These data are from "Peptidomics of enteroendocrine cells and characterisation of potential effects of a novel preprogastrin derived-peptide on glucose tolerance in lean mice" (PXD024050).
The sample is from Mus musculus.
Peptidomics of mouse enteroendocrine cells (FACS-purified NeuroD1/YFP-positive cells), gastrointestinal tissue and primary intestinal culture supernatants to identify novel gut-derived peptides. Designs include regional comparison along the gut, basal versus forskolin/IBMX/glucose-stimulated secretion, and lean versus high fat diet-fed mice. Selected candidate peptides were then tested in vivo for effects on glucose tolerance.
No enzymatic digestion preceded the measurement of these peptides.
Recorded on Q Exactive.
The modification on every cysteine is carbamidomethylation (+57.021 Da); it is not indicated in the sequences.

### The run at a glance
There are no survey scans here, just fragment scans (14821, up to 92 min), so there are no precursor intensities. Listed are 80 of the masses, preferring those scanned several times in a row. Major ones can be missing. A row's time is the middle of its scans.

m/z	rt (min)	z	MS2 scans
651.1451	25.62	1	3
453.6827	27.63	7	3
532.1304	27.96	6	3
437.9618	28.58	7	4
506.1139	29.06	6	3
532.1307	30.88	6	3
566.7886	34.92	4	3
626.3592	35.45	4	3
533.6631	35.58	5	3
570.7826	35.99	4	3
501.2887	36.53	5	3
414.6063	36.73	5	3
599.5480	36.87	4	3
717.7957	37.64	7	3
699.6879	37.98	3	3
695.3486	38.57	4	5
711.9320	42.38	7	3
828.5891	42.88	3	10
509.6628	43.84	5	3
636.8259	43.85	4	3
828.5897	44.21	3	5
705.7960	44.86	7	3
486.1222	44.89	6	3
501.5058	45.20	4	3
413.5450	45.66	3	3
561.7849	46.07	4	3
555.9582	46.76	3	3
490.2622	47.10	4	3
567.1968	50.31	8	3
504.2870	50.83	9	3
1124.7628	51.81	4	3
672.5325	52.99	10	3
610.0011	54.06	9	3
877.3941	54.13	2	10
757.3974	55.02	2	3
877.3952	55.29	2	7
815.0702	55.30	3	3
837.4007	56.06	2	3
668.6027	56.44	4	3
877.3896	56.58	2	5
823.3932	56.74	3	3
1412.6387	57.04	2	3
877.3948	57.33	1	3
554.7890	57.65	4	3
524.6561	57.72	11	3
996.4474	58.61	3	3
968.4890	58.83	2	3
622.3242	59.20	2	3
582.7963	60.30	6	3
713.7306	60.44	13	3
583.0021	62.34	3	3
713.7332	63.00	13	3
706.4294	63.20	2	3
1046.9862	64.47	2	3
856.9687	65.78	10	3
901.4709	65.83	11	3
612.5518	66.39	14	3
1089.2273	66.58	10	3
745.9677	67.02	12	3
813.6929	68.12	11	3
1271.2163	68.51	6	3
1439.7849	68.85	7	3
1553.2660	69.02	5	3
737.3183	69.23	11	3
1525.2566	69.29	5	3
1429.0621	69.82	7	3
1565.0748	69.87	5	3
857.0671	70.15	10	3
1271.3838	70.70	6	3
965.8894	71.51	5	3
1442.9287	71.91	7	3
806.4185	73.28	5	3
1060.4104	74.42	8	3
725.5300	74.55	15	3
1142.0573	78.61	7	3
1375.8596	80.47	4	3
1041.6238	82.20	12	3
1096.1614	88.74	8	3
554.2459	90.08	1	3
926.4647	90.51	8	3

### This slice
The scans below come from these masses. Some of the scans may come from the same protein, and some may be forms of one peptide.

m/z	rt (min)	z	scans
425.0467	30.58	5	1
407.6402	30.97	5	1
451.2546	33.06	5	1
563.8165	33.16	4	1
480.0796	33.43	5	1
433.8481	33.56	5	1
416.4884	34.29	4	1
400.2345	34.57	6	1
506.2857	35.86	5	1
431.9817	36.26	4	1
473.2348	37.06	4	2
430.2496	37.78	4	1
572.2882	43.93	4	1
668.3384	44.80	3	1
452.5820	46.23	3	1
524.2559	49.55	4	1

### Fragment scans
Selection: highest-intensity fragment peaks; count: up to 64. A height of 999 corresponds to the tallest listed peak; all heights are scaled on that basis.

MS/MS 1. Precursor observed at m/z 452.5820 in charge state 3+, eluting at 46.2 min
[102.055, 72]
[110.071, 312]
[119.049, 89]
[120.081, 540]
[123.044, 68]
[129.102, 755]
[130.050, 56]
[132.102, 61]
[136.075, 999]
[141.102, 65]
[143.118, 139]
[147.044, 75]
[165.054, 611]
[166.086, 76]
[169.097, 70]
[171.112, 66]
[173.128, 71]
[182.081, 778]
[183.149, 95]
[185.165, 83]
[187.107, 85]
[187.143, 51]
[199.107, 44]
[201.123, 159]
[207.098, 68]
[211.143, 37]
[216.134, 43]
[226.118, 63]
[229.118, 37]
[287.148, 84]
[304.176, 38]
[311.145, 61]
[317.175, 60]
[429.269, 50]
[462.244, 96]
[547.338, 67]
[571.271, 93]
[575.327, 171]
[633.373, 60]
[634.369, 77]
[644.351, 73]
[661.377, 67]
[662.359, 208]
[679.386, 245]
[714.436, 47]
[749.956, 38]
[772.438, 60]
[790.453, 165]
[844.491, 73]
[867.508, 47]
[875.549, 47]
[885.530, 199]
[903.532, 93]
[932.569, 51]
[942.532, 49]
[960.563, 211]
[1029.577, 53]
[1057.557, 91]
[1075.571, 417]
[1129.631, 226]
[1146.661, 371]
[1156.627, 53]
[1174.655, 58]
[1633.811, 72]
Peak labels:
182.081  y1 +Y
304.176  b2 +FR
462.244  b4 +AS
575.327  b5 +L
662.359  b6 +S
790.453  b7 +K
903.532  b8 +L
960.563  b9 +G
1174.655  b11 +DV
287.148  b2-NH3
644.351  b6-H2O
772.438  b7-H2O
885.530  b8-H2O
634.369  a6
875.549  a8
932.569  a9
1146.661  a11
143.118  int(LG-CO)
171.112  int(LG)
173.128  int(SL-CO)
201.123  int(SL)
216.134  int(SK)
120.081  imm F
136.075  imm Y
Peptide call: FRASLSKLGDVY, almost certain
From: Phosphoglycerate kinase 1 (Pgk1, P09411)

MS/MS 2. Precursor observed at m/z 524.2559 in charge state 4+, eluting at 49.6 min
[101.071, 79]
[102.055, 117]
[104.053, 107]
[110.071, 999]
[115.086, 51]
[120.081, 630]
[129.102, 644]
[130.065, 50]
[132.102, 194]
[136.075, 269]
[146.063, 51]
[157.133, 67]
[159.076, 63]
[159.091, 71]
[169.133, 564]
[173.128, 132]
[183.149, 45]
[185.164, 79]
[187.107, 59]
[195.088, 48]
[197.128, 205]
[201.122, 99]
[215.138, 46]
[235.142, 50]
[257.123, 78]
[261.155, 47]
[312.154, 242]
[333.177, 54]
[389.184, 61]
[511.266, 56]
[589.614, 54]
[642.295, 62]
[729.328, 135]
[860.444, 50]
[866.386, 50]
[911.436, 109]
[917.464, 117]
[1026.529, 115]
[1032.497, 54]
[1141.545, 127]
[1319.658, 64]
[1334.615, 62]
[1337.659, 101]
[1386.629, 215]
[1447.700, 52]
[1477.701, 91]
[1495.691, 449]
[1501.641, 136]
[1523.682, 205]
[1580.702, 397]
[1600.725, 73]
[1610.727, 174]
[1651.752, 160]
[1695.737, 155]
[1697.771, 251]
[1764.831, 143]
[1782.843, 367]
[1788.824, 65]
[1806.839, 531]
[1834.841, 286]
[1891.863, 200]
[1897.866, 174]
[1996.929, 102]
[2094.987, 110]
Peak labels:
132.102  y1 +L
511.266  y6
642.295  y7 +M
729.328  y8 +S
866.386  y9 +H
1782.843  y17
1897.866  y18 +D
1996.929  y19 +V
197.128  b2 +PV
312.154  b3 +D
911.436  b8
1697.771  b16
1834.841  b17 +H
1891.863  b18 +G
1764.831  y17-H2O
169.133  a2
1806.839  a17
173.128  int(SI-CO)
195.088  int(GH)
201.122  int(SI)
101.071  imm Q
104.053  imm M
110.071  imm H
120.081  imm F
Peptide call: PVDPQRMSIFGHSMGGHGAL, almost certain
From: S-formylglutathione hydrolase (Esd, Q9R0P3)

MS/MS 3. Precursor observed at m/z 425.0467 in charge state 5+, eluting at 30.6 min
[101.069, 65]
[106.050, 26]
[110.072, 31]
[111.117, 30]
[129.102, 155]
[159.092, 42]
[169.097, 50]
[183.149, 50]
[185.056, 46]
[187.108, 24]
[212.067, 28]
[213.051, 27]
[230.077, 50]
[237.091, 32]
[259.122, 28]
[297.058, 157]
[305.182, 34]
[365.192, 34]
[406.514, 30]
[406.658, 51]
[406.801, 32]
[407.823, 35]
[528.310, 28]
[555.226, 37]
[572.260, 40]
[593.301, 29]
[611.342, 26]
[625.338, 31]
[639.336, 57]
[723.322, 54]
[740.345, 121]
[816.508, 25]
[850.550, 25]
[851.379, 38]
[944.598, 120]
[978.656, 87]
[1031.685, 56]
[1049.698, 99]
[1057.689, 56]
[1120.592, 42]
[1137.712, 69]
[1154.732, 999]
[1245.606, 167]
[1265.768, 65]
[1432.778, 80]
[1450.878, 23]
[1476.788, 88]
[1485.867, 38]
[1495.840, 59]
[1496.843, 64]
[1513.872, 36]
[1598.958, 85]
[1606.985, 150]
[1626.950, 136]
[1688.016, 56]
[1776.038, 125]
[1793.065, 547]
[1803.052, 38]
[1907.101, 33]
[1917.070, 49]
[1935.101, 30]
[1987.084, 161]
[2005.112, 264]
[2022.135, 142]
Peak labels:
106.050  y1 +S
305.182  y3 +KA
816.508  y7
944.598  y8 +K
1057.689  y9 +L
1154.732  y10 +P
1450.878  y13 +PAQ
1606.985  y14 +R
1793.065  y15 +W
1907.101  y16 +N
2022.135  y17 +D
1137.712  y10-NH3
1265.768  y11-NH3
1776.038  y15-NH3
2005.112  y17-NH3
187.108  a2
169.097  int(PA)
230.077  int(DN)
572.260  int(DNWR)
159.092  imm W
Peptide call: VDNWRPAQPLKNRKIKAS, almost certain
From: Carbonic anhydrase 2 (Ca2, P00920)

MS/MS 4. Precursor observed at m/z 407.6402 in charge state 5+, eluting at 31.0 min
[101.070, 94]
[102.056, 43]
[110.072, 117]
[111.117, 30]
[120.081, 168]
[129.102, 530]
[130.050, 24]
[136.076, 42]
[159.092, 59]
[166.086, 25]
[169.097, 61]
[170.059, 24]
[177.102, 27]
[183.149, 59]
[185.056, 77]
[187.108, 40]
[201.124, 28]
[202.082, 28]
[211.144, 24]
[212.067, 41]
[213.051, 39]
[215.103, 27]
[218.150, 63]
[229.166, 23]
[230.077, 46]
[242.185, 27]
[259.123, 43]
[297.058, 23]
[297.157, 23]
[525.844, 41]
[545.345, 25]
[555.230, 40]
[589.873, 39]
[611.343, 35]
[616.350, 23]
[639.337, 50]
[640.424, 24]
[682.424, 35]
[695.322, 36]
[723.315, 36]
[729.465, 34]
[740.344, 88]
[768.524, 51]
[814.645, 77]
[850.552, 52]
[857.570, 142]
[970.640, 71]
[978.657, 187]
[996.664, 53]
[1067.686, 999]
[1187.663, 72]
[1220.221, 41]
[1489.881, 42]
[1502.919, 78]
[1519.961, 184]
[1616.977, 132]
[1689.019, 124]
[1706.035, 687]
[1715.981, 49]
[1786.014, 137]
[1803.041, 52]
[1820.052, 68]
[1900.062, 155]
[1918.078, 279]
Relative to scan 3, this peptide measures about 87.03 Da lighter. Moved by the same mass: that scan's y3 to 218.150 (y2 here), y7 to 729.465 (y6 here), y8 to 857.570 (y7 here), y9 to 970.640 (y8 here), y10 to 1067.686 (y9 here).
Peak labels:
218.150  y2 +KA
729.465  y6
857.570  y7 +K
970.640  y8 +L
1067.686  y9 +P
682.424  y12++ +PAQ
1519.961  y13 +R
1706.035  y14 +W
1820.052  y15 +N
215.103  b2 +VD
201.124  y2-NH3
525.844  y9-NH3++
589.873  y10-NH3++
1502.919  y13-NH3
1689.019  y14-NH3
1803.041  y15-NH3
1918.078  y16-NH3
187.108  a2
169.097  int(PA)
183.149  int(PL-CO)
202.082  int(DN-CO)
211.144  int(PL)
230.077  int(DN)
242.185  int(LK)
297.157  int(PAQ)
101.070  imm Q
159.092  imm W
Peptide call: VDNWRPAQPLKNRKIKA, almost certain
From: Carbonic anhydrase 2 (Ca2, P00920)

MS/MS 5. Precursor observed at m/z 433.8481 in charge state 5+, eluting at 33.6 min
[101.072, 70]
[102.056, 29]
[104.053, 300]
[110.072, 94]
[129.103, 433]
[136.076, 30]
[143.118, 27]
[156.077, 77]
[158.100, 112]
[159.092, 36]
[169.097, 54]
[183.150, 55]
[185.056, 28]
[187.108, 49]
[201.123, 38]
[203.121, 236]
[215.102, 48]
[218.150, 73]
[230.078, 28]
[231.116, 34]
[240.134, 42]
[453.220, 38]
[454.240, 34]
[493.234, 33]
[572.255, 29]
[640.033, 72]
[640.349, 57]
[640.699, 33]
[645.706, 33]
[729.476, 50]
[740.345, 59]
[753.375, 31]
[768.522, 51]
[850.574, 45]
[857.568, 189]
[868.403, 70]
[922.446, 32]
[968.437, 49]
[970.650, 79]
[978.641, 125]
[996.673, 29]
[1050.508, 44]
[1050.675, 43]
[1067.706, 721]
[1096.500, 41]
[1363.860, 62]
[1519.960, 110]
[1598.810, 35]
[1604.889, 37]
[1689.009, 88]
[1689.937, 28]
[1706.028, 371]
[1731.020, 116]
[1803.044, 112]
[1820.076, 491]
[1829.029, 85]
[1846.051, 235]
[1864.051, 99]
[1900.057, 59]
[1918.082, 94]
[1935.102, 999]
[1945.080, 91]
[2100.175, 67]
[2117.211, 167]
Relative to scan 4, the neutral mass is about 131.04 Da heavier. Shared peaks include scan 4's y2, y6, y7, y8, y9, y13, y14 and y15.
Peak labels:
218.150  y2 +KA
729.476  y6
857.568  y7 +K
970.650  y8 +L
1067.706  y9 +P
1363.860  y12 +PAQ
1519.960  y13 +R
1706.028  y14 +W
1820.076  y15 +N
1935.102  y16 +D
645.706  y16+++
231.116  b2 +MV
201.123  y2-NH3
1050.675  y9-NH3
1689.009  y14-NH3
1803.044  y15-NH3
1918.082  y16-NH3
203.121  a2
169.097  int(PA)
187.108  int(VD-CO)
215.102  int(VD)
230.078  int(DN)
572.255  int(DNWR)
101.072  imm Q
104.053  imm M
159.092  imm W
Peptide call: MVDNWRPAQPLKNRKIKA, almost certain
From: Carbonic anhydrase 2 (Ca2, P00920)

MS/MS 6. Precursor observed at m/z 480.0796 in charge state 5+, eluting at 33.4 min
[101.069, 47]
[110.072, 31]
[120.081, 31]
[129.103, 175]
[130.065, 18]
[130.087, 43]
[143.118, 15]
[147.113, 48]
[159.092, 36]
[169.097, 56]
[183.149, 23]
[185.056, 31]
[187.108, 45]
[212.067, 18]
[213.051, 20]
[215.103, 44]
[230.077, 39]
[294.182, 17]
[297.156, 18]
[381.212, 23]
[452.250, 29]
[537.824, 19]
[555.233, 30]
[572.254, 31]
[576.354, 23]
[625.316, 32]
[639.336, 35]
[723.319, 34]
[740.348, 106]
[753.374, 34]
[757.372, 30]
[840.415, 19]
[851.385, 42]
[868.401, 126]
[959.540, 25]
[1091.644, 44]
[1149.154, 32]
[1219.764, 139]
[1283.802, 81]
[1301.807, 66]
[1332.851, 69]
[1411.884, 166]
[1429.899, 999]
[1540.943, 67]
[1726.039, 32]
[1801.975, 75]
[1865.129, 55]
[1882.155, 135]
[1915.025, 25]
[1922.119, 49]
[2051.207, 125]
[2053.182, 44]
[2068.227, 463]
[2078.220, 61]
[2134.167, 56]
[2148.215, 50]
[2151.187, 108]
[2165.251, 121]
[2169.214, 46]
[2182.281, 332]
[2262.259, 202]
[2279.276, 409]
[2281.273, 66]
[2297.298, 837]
Against scan 3, this peptide measures about 275.16 Da heavier. Shifted by that mass: that scan's y1 to 381.212 (y3 here), y8 to 1219.764 (y10 here), y9 to 1332.851 (y11 here), y10 to 1429.899 (y12 here), y13 to 1726.039 (y15 here).
Peak labels:
147.113  y1 +K
294.182  y2 +F
381.212  y3 +S
452.250  y4 +A
1219.764  y10
1332.851  y11 +L
1429.899  y12 +P
1726.039  y15 +PAQ
1882.155  y16 +R
2068.227  y17 +W
2182.281  y18 +N
1091.644  y18++
2297.298  y19 +D
1149.154  y19++
215.103  b2 +VD
129.103  y1-H2O
130.087  y1-NH3
537.824  y9-NH3++
1411.884  y12-H2O
1540.943  y13-NH3
1865.129  y16-NH3
2051.207  y17-NH3
2165.251  y18-NH3
2279.276  y19-H2O
187.108  a2
169.097  int(PA)
230.077  int(DN)
297.156  int(PAQ)
572.254  int(DNWR)
120.081  imm F
159.092  imm W
Peptide call: VDNWRPAQPLKNRKIKASFK, almost certain
From: Carbonic anhydrase 2 (Ca2, P00920)

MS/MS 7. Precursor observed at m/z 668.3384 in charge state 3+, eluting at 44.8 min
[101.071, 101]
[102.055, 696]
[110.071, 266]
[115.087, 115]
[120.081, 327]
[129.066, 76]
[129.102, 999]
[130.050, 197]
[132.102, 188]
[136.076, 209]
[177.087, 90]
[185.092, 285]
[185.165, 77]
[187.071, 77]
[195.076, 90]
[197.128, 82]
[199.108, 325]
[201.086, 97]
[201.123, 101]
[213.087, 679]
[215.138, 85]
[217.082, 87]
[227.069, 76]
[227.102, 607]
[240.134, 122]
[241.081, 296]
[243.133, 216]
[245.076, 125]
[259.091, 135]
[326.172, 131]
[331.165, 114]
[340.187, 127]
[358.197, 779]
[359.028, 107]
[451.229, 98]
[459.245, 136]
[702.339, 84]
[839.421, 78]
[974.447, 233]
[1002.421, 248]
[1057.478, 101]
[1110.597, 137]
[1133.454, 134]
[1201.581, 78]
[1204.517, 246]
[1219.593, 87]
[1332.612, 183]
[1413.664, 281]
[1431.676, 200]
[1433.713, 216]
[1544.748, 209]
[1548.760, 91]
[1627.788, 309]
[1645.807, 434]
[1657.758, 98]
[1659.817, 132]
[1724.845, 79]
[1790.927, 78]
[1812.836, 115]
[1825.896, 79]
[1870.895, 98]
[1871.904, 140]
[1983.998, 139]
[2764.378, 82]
Peak labels:
132.102  y1 +L
358.197  y3 +PE
459.245  y4 +T
839.421  y15++
1790.927  y16 +L
213.087  b2 +PD
326.172  b3 +L
1204.517  b11
1332.612  b12 +K
1431.676  b13 +V
1544.748  b14 +L
1645.807  b15 +T
1871.904  b17 +PE
243.133  y2-H2O
340.187  y3-H2O
1659.817  y15-H2O
195.076  b2-H2O
1413.664  b13-H2O
1627.788  b15-H2O
1724.845  b16-H2O
185.092  a2
197.128  int(LT-H2O)
199.108  int(TP)
201.123  int(LS)
215.138  int(LT)
227.102  int(PE)
102.055  imm E
110.071  imm H
Peptide call: PDLSSHNNHMAKVLTPEL, highly likely; alternatively DPLSSHNNHMAKVLTPEL, less likely
From: Creatine kinase B-type (Ckb, Q04447)

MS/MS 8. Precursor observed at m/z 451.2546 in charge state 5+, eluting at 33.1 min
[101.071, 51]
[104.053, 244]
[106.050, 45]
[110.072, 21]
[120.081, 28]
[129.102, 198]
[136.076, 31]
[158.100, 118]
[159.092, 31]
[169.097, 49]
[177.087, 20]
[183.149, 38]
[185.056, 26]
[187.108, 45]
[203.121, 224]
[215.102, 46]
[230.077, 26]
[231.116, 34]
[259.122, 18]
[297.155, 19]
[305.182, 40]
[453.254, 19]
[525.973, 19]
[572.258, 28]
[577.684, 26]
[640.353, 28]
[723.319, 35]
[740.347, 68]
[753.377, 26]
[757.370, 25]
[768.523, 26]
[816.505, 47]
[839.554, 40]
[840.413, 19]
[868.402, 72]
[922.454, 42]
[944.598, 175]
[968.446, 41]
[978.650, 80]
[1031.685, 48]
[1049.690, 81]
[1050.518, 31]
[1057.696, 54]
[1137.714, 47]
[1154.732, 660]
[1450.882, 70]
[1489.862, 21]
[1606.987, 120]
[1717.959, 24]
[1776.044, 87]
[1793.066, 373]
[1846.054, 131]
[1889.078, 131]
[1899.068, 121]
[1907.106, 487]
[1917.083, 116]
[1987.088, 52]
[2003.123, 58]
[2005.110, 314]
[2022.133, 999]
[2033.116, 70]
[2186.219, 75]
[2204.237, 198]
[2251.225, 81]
Against scan 5, this peptide measures about 87.03 Da heavier. Shared peaks include that scan's b2. Moved by the same mass: scan 5's y2 to 305.182 (y3 here), y6 to 816.505 (y7 here), y7 to 944.598 (y8 here), y9 to 1154.732 (y10 here), y12 to 1450.882 (y13 here).
Peak labels:
106.050  y1 +S
177.087  y2 +A
305.182  y3 +K
816.505  y7
944.598  y8 +K
1154.732  y10 +PL
1450.882  y13 +PAQ
1606.987  y14 +R
1793.066  y15 +W
1907.106  y16 +N
2022.133  y17 +D
231.116  b2 +MV
1137.714  y10-NH3
1776.044  y15-NH3
2005.110  y17-NH3
203.121  a2
169.097  int(PA)
187.108  int(VD-CO)
215.102  int(VD)
230.077  int(DN)
297.155  int(PAQ)
453.254  int(RPAQ)
572.258  int(DNWR)
101.071  imm Q
104.053  imm M
159.092  imm W
Peptide call: MVDNWRPAQPLKNRKIKAS, almost certain
From: Carbonic anhydrase 2 (Ca2, P00920)

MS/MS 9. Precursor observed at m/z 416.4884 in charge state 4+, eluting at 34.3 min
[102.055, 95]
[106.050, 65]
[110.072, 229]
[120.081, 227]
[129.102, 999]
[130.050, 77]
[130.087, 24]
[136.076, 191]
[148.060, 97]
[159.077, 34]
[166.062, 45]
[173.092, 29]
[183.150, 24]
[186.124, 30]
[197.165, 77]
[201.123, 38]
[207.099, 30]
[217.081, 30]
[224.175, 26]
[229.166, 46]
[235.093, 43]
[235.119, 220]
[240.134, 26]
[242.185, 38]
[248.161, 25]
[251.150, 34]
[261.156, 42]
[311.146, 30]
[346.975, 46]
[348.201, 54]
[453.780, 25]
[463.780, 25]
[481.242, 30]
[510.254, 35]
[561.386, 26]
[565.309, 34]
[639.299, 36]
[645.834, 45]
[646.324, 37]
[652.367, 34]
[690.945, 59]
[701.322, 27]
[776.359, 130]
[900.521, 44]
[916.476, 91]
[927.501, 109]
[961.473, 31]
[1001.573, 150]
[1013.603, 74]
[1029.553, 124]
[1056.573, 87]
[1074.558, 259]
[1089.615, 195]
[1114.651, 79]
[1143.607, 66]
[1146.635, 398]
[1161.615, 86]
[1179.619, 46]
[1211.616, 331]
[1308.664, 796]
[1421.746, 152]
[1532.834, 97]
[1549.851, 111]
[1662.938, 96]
Peak labels:
148.060  y1 +E
235.093  y2 +S
510.254  y4 +KF
639.299  y5 +E
776.359  y6 +H
961.473  y8 +GK
481.242  y8++
1074.558  y9 +L
1211.616  y10 +H
1308.664  y11 +P
1421.746  y12 +L
1549.851  y13 +K
242.185  b2 +IK
130.050  y1-H2O
217.081  y2-H2O
311.146  y5-H2O++
645.834  y11-H2O++
646.324  y11-NH3++
1532.834  y13-NH3
224.175  b2-H2O
1662.938  p
186.124  int(GK)
235.119  int(PH)
251.150  int(HL)
348.201  int(LPH)
102.055  imm E
110.072  imm H
120.081  imm F
Peptide call: IKLPHLGKHEKFSE, almost certain
From: Creatine kinase B-type (Ckb, Q04447)

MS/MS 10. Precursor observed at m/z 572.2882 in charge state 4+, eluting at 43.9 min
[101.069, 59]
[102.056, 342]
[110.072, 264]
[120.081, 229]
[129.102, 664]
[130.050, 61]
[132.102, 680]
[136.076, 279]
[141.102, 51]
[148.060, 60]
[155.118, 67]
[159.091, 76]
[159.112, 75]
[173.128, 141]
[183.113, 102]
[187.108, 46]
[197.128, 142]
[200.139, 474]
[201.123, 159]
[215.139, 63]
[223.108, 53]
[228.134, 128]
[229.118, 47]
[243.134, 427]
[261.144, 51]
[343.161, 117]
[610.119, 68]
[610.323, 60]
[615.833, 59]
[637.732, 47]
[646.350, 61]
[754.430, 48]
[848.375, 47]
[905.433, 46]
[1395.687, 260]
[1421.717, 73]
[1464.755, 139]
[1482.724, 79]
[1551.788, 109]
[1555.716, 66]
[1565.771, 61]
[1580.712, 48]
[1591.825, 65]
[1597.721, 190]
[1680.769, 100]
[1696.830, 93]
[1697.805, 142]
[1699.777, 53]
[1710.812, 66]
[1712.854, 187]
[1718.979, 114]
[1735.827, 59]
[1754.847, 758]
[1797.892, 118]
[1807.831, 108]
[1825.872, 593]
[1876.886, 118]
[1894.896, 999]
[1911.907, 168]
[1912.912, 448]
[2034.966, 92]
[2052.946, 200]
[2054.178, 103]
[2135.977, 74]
Peak labels:
132.102  y1 +L
261.144  y2 +E
646.350  y7
200.139  b2 +AK
1395.687  b12
1482.724  b13 +S
1697.805  b16 +TGG
1754.847  b17 +G
1825.872  b18 +A
1912.912  b19 +S
243.134  y2-H2O
183.113  b2-NH3
1565.771  b14-H2O
1680.769  b16-NH3
1894.896  b19-H2O
1797.892  a18
159.112  int(VS-CO)
173.128  int(SL-CO)
187.108  int(VS)
201.123  int(SL)
102.056  imm E
110.072  imm H
159.091  imm W
Peptide call: AKWNTEDKVSHVSTGGGASLEL, highly likely
From: Phosphoglycerate kinase 1 (Pgk1, P09411)

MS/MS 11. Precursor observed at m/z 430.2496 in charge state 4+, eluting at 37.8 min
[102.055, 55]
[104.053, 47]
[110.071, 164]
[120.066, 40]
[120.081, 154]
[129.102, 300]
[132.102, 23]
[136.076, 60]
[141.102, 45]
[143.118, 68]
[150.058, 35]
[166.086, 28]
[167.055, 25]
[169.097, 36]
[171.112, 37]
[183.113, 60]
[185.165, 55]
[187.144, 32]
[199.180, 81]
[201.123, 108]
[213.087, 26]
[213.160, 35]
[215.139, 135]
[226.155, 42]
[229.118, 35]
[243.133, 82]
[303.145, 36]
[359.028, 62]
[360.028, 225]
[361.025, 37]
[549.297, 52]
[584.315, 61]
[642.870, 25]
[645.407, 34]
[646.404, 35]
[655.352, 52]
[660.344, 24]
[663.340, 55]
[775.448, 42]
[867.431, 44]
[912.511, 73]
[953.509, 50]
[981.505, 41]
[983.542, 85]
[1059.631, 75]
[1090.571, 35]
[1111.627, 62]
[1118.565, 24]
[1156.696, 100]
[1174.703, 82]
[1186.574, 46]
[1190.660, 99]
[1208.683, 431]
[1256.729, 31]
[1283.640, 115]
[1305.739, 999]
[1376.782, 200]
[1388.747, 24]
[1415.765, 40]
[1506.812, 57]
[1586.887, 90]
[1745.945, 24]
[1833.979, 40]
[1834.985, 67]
Peak labels:
150.058  y1 +M
646.404  y5
775.448  y6 +E
912.511  y7 +H
983.542  y8 +A
1111.627  y9 +K
1208.683  y10 +P
1305.739  y11 +P
1376.782  y12 +A
243.133  b2 +IE
1586.887  y14-H2O
215.139  a2
141.102  int(AP-CO)
143.118  int(VA-CO)
169.097  int(AP)
171.112  int(VA)
201.123  int(EV-CO)
226.155  int(PK)
229.118  int(EV)
660.344  int(PPKAHE)
102.055  imm E
104.053  imm M
110.071  imm H
Peptide call: IEVAPPKAHEVRIKM, almost certain
From: Alcohol dehydrogenase 1 (Adh1, P00329)

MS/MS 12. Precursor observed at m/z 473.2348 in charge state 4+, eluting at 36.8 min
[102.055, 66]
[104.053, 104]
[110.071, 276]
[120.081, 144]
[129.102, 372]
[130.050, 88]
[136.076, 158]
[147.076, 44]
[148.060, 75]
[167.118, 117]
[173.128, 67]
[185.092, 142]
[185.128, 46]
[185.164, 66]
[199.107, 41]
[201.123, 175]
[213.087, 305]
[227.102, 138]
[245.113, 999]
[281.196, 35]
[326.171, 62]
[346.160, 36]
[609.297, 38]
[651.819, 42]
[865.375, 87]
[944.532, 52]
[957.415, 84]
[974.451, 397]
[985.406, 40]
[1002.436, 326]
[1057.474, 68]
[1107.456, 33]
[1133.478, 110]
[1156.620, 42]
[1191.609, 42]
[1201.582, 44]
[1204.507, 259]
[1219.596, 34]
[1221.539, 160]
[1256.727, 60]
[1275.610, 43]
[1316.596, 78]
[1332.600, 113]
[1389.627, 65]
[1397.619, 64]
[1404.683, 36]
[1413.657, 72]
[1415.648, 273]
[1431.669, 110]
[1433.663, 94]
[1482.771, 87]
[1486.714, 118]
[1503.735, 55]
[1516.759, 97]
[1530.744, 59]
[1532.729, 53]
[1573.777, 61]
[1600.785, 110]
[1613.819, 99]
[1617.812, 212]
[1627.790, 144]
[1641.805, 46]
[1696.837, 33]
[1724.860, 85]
Compared with scan 7, this peptide measures about 113.08 Da lighter. Recurring here: that scan's b2, b3, b11, b12 and b13. Shifted by that mass: that scan's y3 to 245.113 (y2 here), y4 to 346.160 (y3 here).
Peak labels:
148.060  y1 +E
245.113  y2 +P
346.160  y3 +T
213.087  b2 +PD
326.171  b3 +L
865.375  b8
1002.436  b9 +H
1133.478  b10 +M
1204.507  b11 +A
1332.600  b12 +K
1431.669  b13 +V
130.050  y1-H2O
227.102  y2-H2O
985.406  b9-NH3
1413.657  b13-H2O
1627.790  b15-H2O
1724.860  b16-H2O
185.092  a2
173.128  int(LS-CO)
199.107  int(TP)
201.123  int(LS)
102.055  imm E
104.053  imm M
110.071  imm H
Peptide call: PDLSSHNNHMAKVLTPE, almost certain
From: Creatine kinase B-type (Ckb, Q04447)

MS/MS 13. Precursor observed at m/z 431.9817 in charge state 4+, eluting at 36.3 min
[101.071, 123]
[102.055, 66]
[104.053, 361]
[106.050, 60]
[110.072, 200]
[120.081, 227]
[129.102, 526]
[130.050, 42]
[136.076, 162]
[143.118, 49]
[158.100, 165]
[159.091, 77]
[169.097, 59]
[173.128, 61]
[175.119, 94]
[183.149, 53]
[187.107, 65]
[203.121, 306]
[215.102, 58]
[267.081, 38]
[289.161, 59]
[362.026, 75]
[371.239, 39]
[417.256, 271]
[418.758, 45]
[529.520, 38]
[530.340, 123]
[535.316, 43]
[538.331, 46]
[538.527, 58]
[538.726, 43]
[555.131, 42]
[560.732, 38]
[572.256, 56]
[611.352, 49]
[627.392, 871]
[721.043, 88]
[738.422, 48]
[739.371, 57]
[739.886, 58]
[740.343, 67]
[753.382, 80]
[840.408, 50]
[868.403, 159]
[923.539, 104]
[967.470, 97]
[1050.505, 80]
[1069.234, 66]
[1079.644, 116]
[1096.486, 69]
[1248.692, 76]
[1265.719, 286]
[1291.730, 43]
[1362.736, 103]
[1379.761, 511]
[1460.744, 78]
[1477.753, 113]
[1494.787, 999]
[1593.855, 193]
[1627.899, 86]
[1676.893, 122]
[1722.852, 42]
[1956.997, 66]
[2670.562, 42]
Against scan 5, the neutral mass is about 440.31 Da lighter. Shifted by that mass: that scan's y6 to 289.161 (y2 here), y7 to 417.256 (y3 here), y8 to 530.340 (y4 here), y9 to 627.392 (y5 here), y12 to 923.539 (y8 here).
Peak labels:
175.119  y1 +R
289.161  y2 +N
417.256  y3 +K
530.340  y4 +L
627.392  y5 +P
923.539  y8 +PAQ
1079.644  y9 +R
1265.719  y10 +W
1379.761  y11 +N
1494.787  y12 +D
1593.855  y13 +V
738.422  y6-NH3
1248.692  y10-NH3
1362.736  y11-NH3
1477.753  y12-NH3
203.121  a2
169.097  int(PA)
187.107  int(VD-CO)
215.102  int(VD)
572.256  int(DNWR)
101.071  imm Q
104.053  imm M
159.091  imm W
Peptide call: MVDNWRPAQPLKNR, almost certain
From: Carbonic anhydrase 2 (Ca2, P00920)

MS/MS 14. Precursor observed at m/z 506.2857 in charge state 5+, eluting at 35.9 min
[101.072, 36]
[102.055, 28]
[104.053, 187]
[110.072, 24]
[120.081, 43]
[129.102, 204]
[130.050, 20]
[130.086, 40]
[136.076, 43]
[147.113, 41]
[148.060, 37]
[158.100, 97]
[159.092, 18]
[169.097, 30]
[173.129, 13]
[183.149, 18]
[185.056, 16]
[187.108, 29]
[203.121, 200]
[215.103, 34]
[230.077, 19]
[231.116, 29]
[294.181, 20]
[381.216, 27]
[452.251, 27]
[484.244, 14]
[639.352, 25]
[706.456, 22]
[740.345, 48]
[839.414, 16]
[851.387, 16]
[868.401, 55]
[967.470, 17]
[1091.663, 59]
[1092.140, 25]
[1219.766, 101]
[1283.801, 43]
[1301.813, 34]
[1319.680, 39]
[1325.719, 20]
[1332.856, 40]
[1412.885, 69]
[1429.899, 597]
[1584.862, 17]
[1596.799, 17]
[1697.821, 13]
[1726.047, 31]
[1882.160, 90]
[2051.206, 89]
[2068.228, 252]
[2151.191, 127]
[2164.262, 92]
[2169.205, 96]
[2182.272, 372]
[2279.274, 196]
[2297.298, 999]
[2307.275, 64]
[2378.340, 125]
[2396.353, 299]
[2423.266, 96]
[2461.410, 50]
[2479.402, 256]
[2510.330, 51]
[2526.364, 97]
Against scan 6, this peptide measures about 131.03 Da heavier. Shared peaks include that scan's y10, y11, y12, y15, y16, y17, y18 and y19.
Peak labels:
147.113  y1 +K
294.181  y2 +F
381.216  y3 +S
452.251  y4 +A
1091.663  y9
1219.766  y10 +K
1332.856  y11 +L
1429.899  y12 +P
1726.047  y15 +PAQ
1882.160  y16 +R
2068.228  y17 +W
2182.272  y18 +N
2297.298  y19 +D
2396.353  y20 +V
231.116  b2 +MV
129.102  y1-H2O
130.086  y1-NH3
1412.885  y12-NH3
2051.206  y17-NH3
2164.262  y18-H2O
2279.274  y19-H2O
2378.340  y20-H2O
203.121  a2
169.097  int(PA)
187.108  int(VD-CO)
215.103  int(VD)
230.077  int(DN)
101.072  imm Q
104.053  imm M
120.081  imm F
159.092  imm W
Peptide call: MVDNWRPAQPLKNRKIKASFK, almost certain
From: Carbonic anhydrase 2 (Ca2, P00920)

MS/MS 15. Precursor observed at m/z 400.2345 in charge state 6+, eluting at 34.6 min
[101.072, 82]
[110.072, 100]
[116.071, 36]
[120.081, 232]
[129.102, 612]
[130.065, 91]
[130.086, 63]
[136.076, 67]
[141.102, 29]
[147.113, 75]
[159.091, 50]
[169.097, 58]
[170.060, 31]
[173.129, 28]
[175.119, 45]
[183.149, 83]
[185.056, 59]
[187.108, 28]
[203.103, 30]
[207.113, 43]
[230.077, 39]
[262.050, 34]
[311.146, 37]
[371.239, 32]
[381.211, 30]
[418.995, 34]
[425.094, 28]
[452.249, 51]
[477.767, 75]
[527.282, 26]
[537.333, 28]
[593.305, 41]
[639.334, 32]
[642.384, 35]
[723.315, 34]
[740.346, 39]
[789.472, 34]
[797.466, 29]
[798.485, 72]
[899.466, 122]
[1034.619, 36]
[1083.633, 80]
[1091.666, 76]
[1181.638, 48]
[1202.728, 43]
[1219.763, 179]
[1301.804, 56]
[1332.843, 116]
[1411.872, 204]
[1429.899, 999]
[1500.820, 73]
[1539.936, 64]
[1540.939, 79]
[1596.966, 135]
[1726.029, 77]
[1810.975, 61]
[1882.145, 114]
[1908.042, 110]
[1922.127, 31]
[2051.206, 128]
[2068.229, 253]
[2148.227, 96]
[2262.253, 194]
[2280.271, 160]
The same neutral mass as scan 6, at another charge. The peaks in common include that scan's y1, y3, y4, y10, y11, y12, y16 and y17.
Peak labels:
147.113  y1 +K
381.211  y3 +SF
452.249  y4 +A
1091.666  y9
1219.763  y10 +K
1332.843  y11 +L
1429.899  y12 +P
1882.145  y16
2068.229  y17 +W
1034.619  y17++
129.102  y1-H2O
130.086  y1-NH3
537.333  y9-H2O++
1202.728  y10-NH3
1539.936  y13-H2O
1540.939  y13-NH3
2051.206  y17-NH3
2280.271  y19-NH3
187.108  a2
141.102  int(PA-CO)
169.097  int(PA)
230.077  int(DN)
101.072  imm Q
120.081  imm F
159.091  imm W
Peptide call: VDNWRPAQPLKNRKIKASFK, almost certain
From: Carbonic anhydrase 2 (Ca2, P00920)

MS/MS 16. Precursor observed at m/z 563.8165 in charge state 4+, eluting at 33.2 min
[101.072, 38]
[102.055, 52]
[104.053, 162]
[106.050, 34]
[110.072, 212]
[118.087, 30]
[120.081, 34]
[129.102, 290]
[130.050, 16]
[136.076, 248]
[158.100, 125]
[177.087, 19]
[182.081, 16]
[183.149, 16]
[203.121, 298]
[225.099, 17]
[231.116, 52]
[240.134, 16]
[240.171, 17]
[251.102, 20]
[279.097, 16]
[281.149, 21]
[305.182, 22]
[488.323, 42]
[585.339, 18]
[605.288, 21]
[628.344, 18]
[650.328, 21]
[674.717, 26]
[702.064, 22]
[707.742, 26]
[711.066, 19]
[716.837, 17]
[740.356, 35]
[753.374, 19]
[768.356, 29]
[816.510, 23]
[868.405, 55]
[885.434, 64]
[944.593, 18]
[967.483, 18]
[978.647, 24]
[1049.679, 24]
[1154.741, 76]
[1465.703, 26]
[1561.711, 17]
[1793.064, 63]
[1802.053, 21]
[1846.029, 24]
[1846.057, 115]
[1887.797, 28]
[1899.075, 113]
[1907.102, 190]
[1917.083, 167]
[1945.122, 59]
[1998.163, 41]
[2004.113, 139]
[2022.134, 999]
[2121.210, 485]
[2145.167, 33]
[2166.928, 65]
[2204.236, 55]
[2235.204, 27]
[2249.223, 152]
The same neutral mass as scan 8, at another charge and at about the same time. Shared peaks include that scan's y2, y3, y7, y8, y10, y15, y16 and y17.
Peak labels:
106.050  y1 +S
177.087  y2 +A
305.182  y3 +K
816.510  y7
944.593  y8 +K
1154.741  y10 +PL
1793.064  y15
1907.102  y16 +N
2022.134  y17 +D
674.717  y17+++
2121.210  y18 +V
707.742  y18+++
231.116  b2 +MV
2004.113  y17-H2O
203.121  a2
101.072  imm Q
104.053  imm M
Peptide call: MVDNWRPAQPLKNRKIKAS, almost certain
From: Carbonic anhydrase 2 (Ca2, P00920)

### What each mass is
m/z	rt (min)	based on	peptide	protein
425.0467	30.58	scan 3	VDNWRPAQPLKNRKIKAS	Ca2
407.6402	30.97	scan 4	VDNWRPAQPLKNRKIKA	Ca2
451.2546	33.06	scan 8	MVDNWRPAQPLKNRKIKAS	Ca2
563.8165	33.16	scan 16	MVDNWRPAQPLKNRKIKAS	Ca2
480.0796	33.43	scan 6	VDNWRPAQPLKNRKIKASFK	Ca2
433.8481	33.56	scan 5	MVDNWRPAQPLKNRKIKA	Ca2
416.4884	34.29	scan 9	IKLPHLGKHEKFSE	Ckb
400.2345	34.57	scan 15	VDNWRPAQPLKNRKIKASFK	Ca2
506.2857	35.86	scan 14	MVDNWRPAQPLKNRKIKASFK	Ca2
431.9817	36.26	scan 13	MVDNWRPAQPLKNR	Ca2
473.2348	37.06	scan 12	PDLSSHNNHMAKVLTPE	Ckb
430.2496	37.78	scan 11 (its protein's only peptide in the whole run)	IEVAPPKAHEVRIKM	Adh1 (rests on one peptide)
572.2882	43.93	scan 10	AKWNTEDKVSHVSTGGGASLEL	Pgk1
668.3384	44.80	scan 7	PDLSSHNNHMAKVLTPEL	Ckb
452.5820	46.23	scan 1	FRASLSKLGDVY	Pgk1
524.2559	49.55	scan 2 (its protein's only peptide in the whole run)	PVDPQRMSIFGHSMGGHGAL	Esd (rests on one peptide)

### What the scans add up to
- Scans 1 and 10: 2 peptides of Phosphoglycerate kinase 1 (Pgk1, P09411). These scans cover residues 150-161 and 381-402 of its 417 residues.
- Scans 3, 4, 5, 6, 8, 13, 14, 15 and 16: 7 peptides of Carbonic anhydrase 2 (Ca2, P00920). These scans cover residues 240-260 of its 260 residues.
- Scans 7, 9 and 12: 3 peptides of Creatine kinase B-type (Ckb, Q04447). These scans cover residues 21-38 and 297-310 of its 381 residues.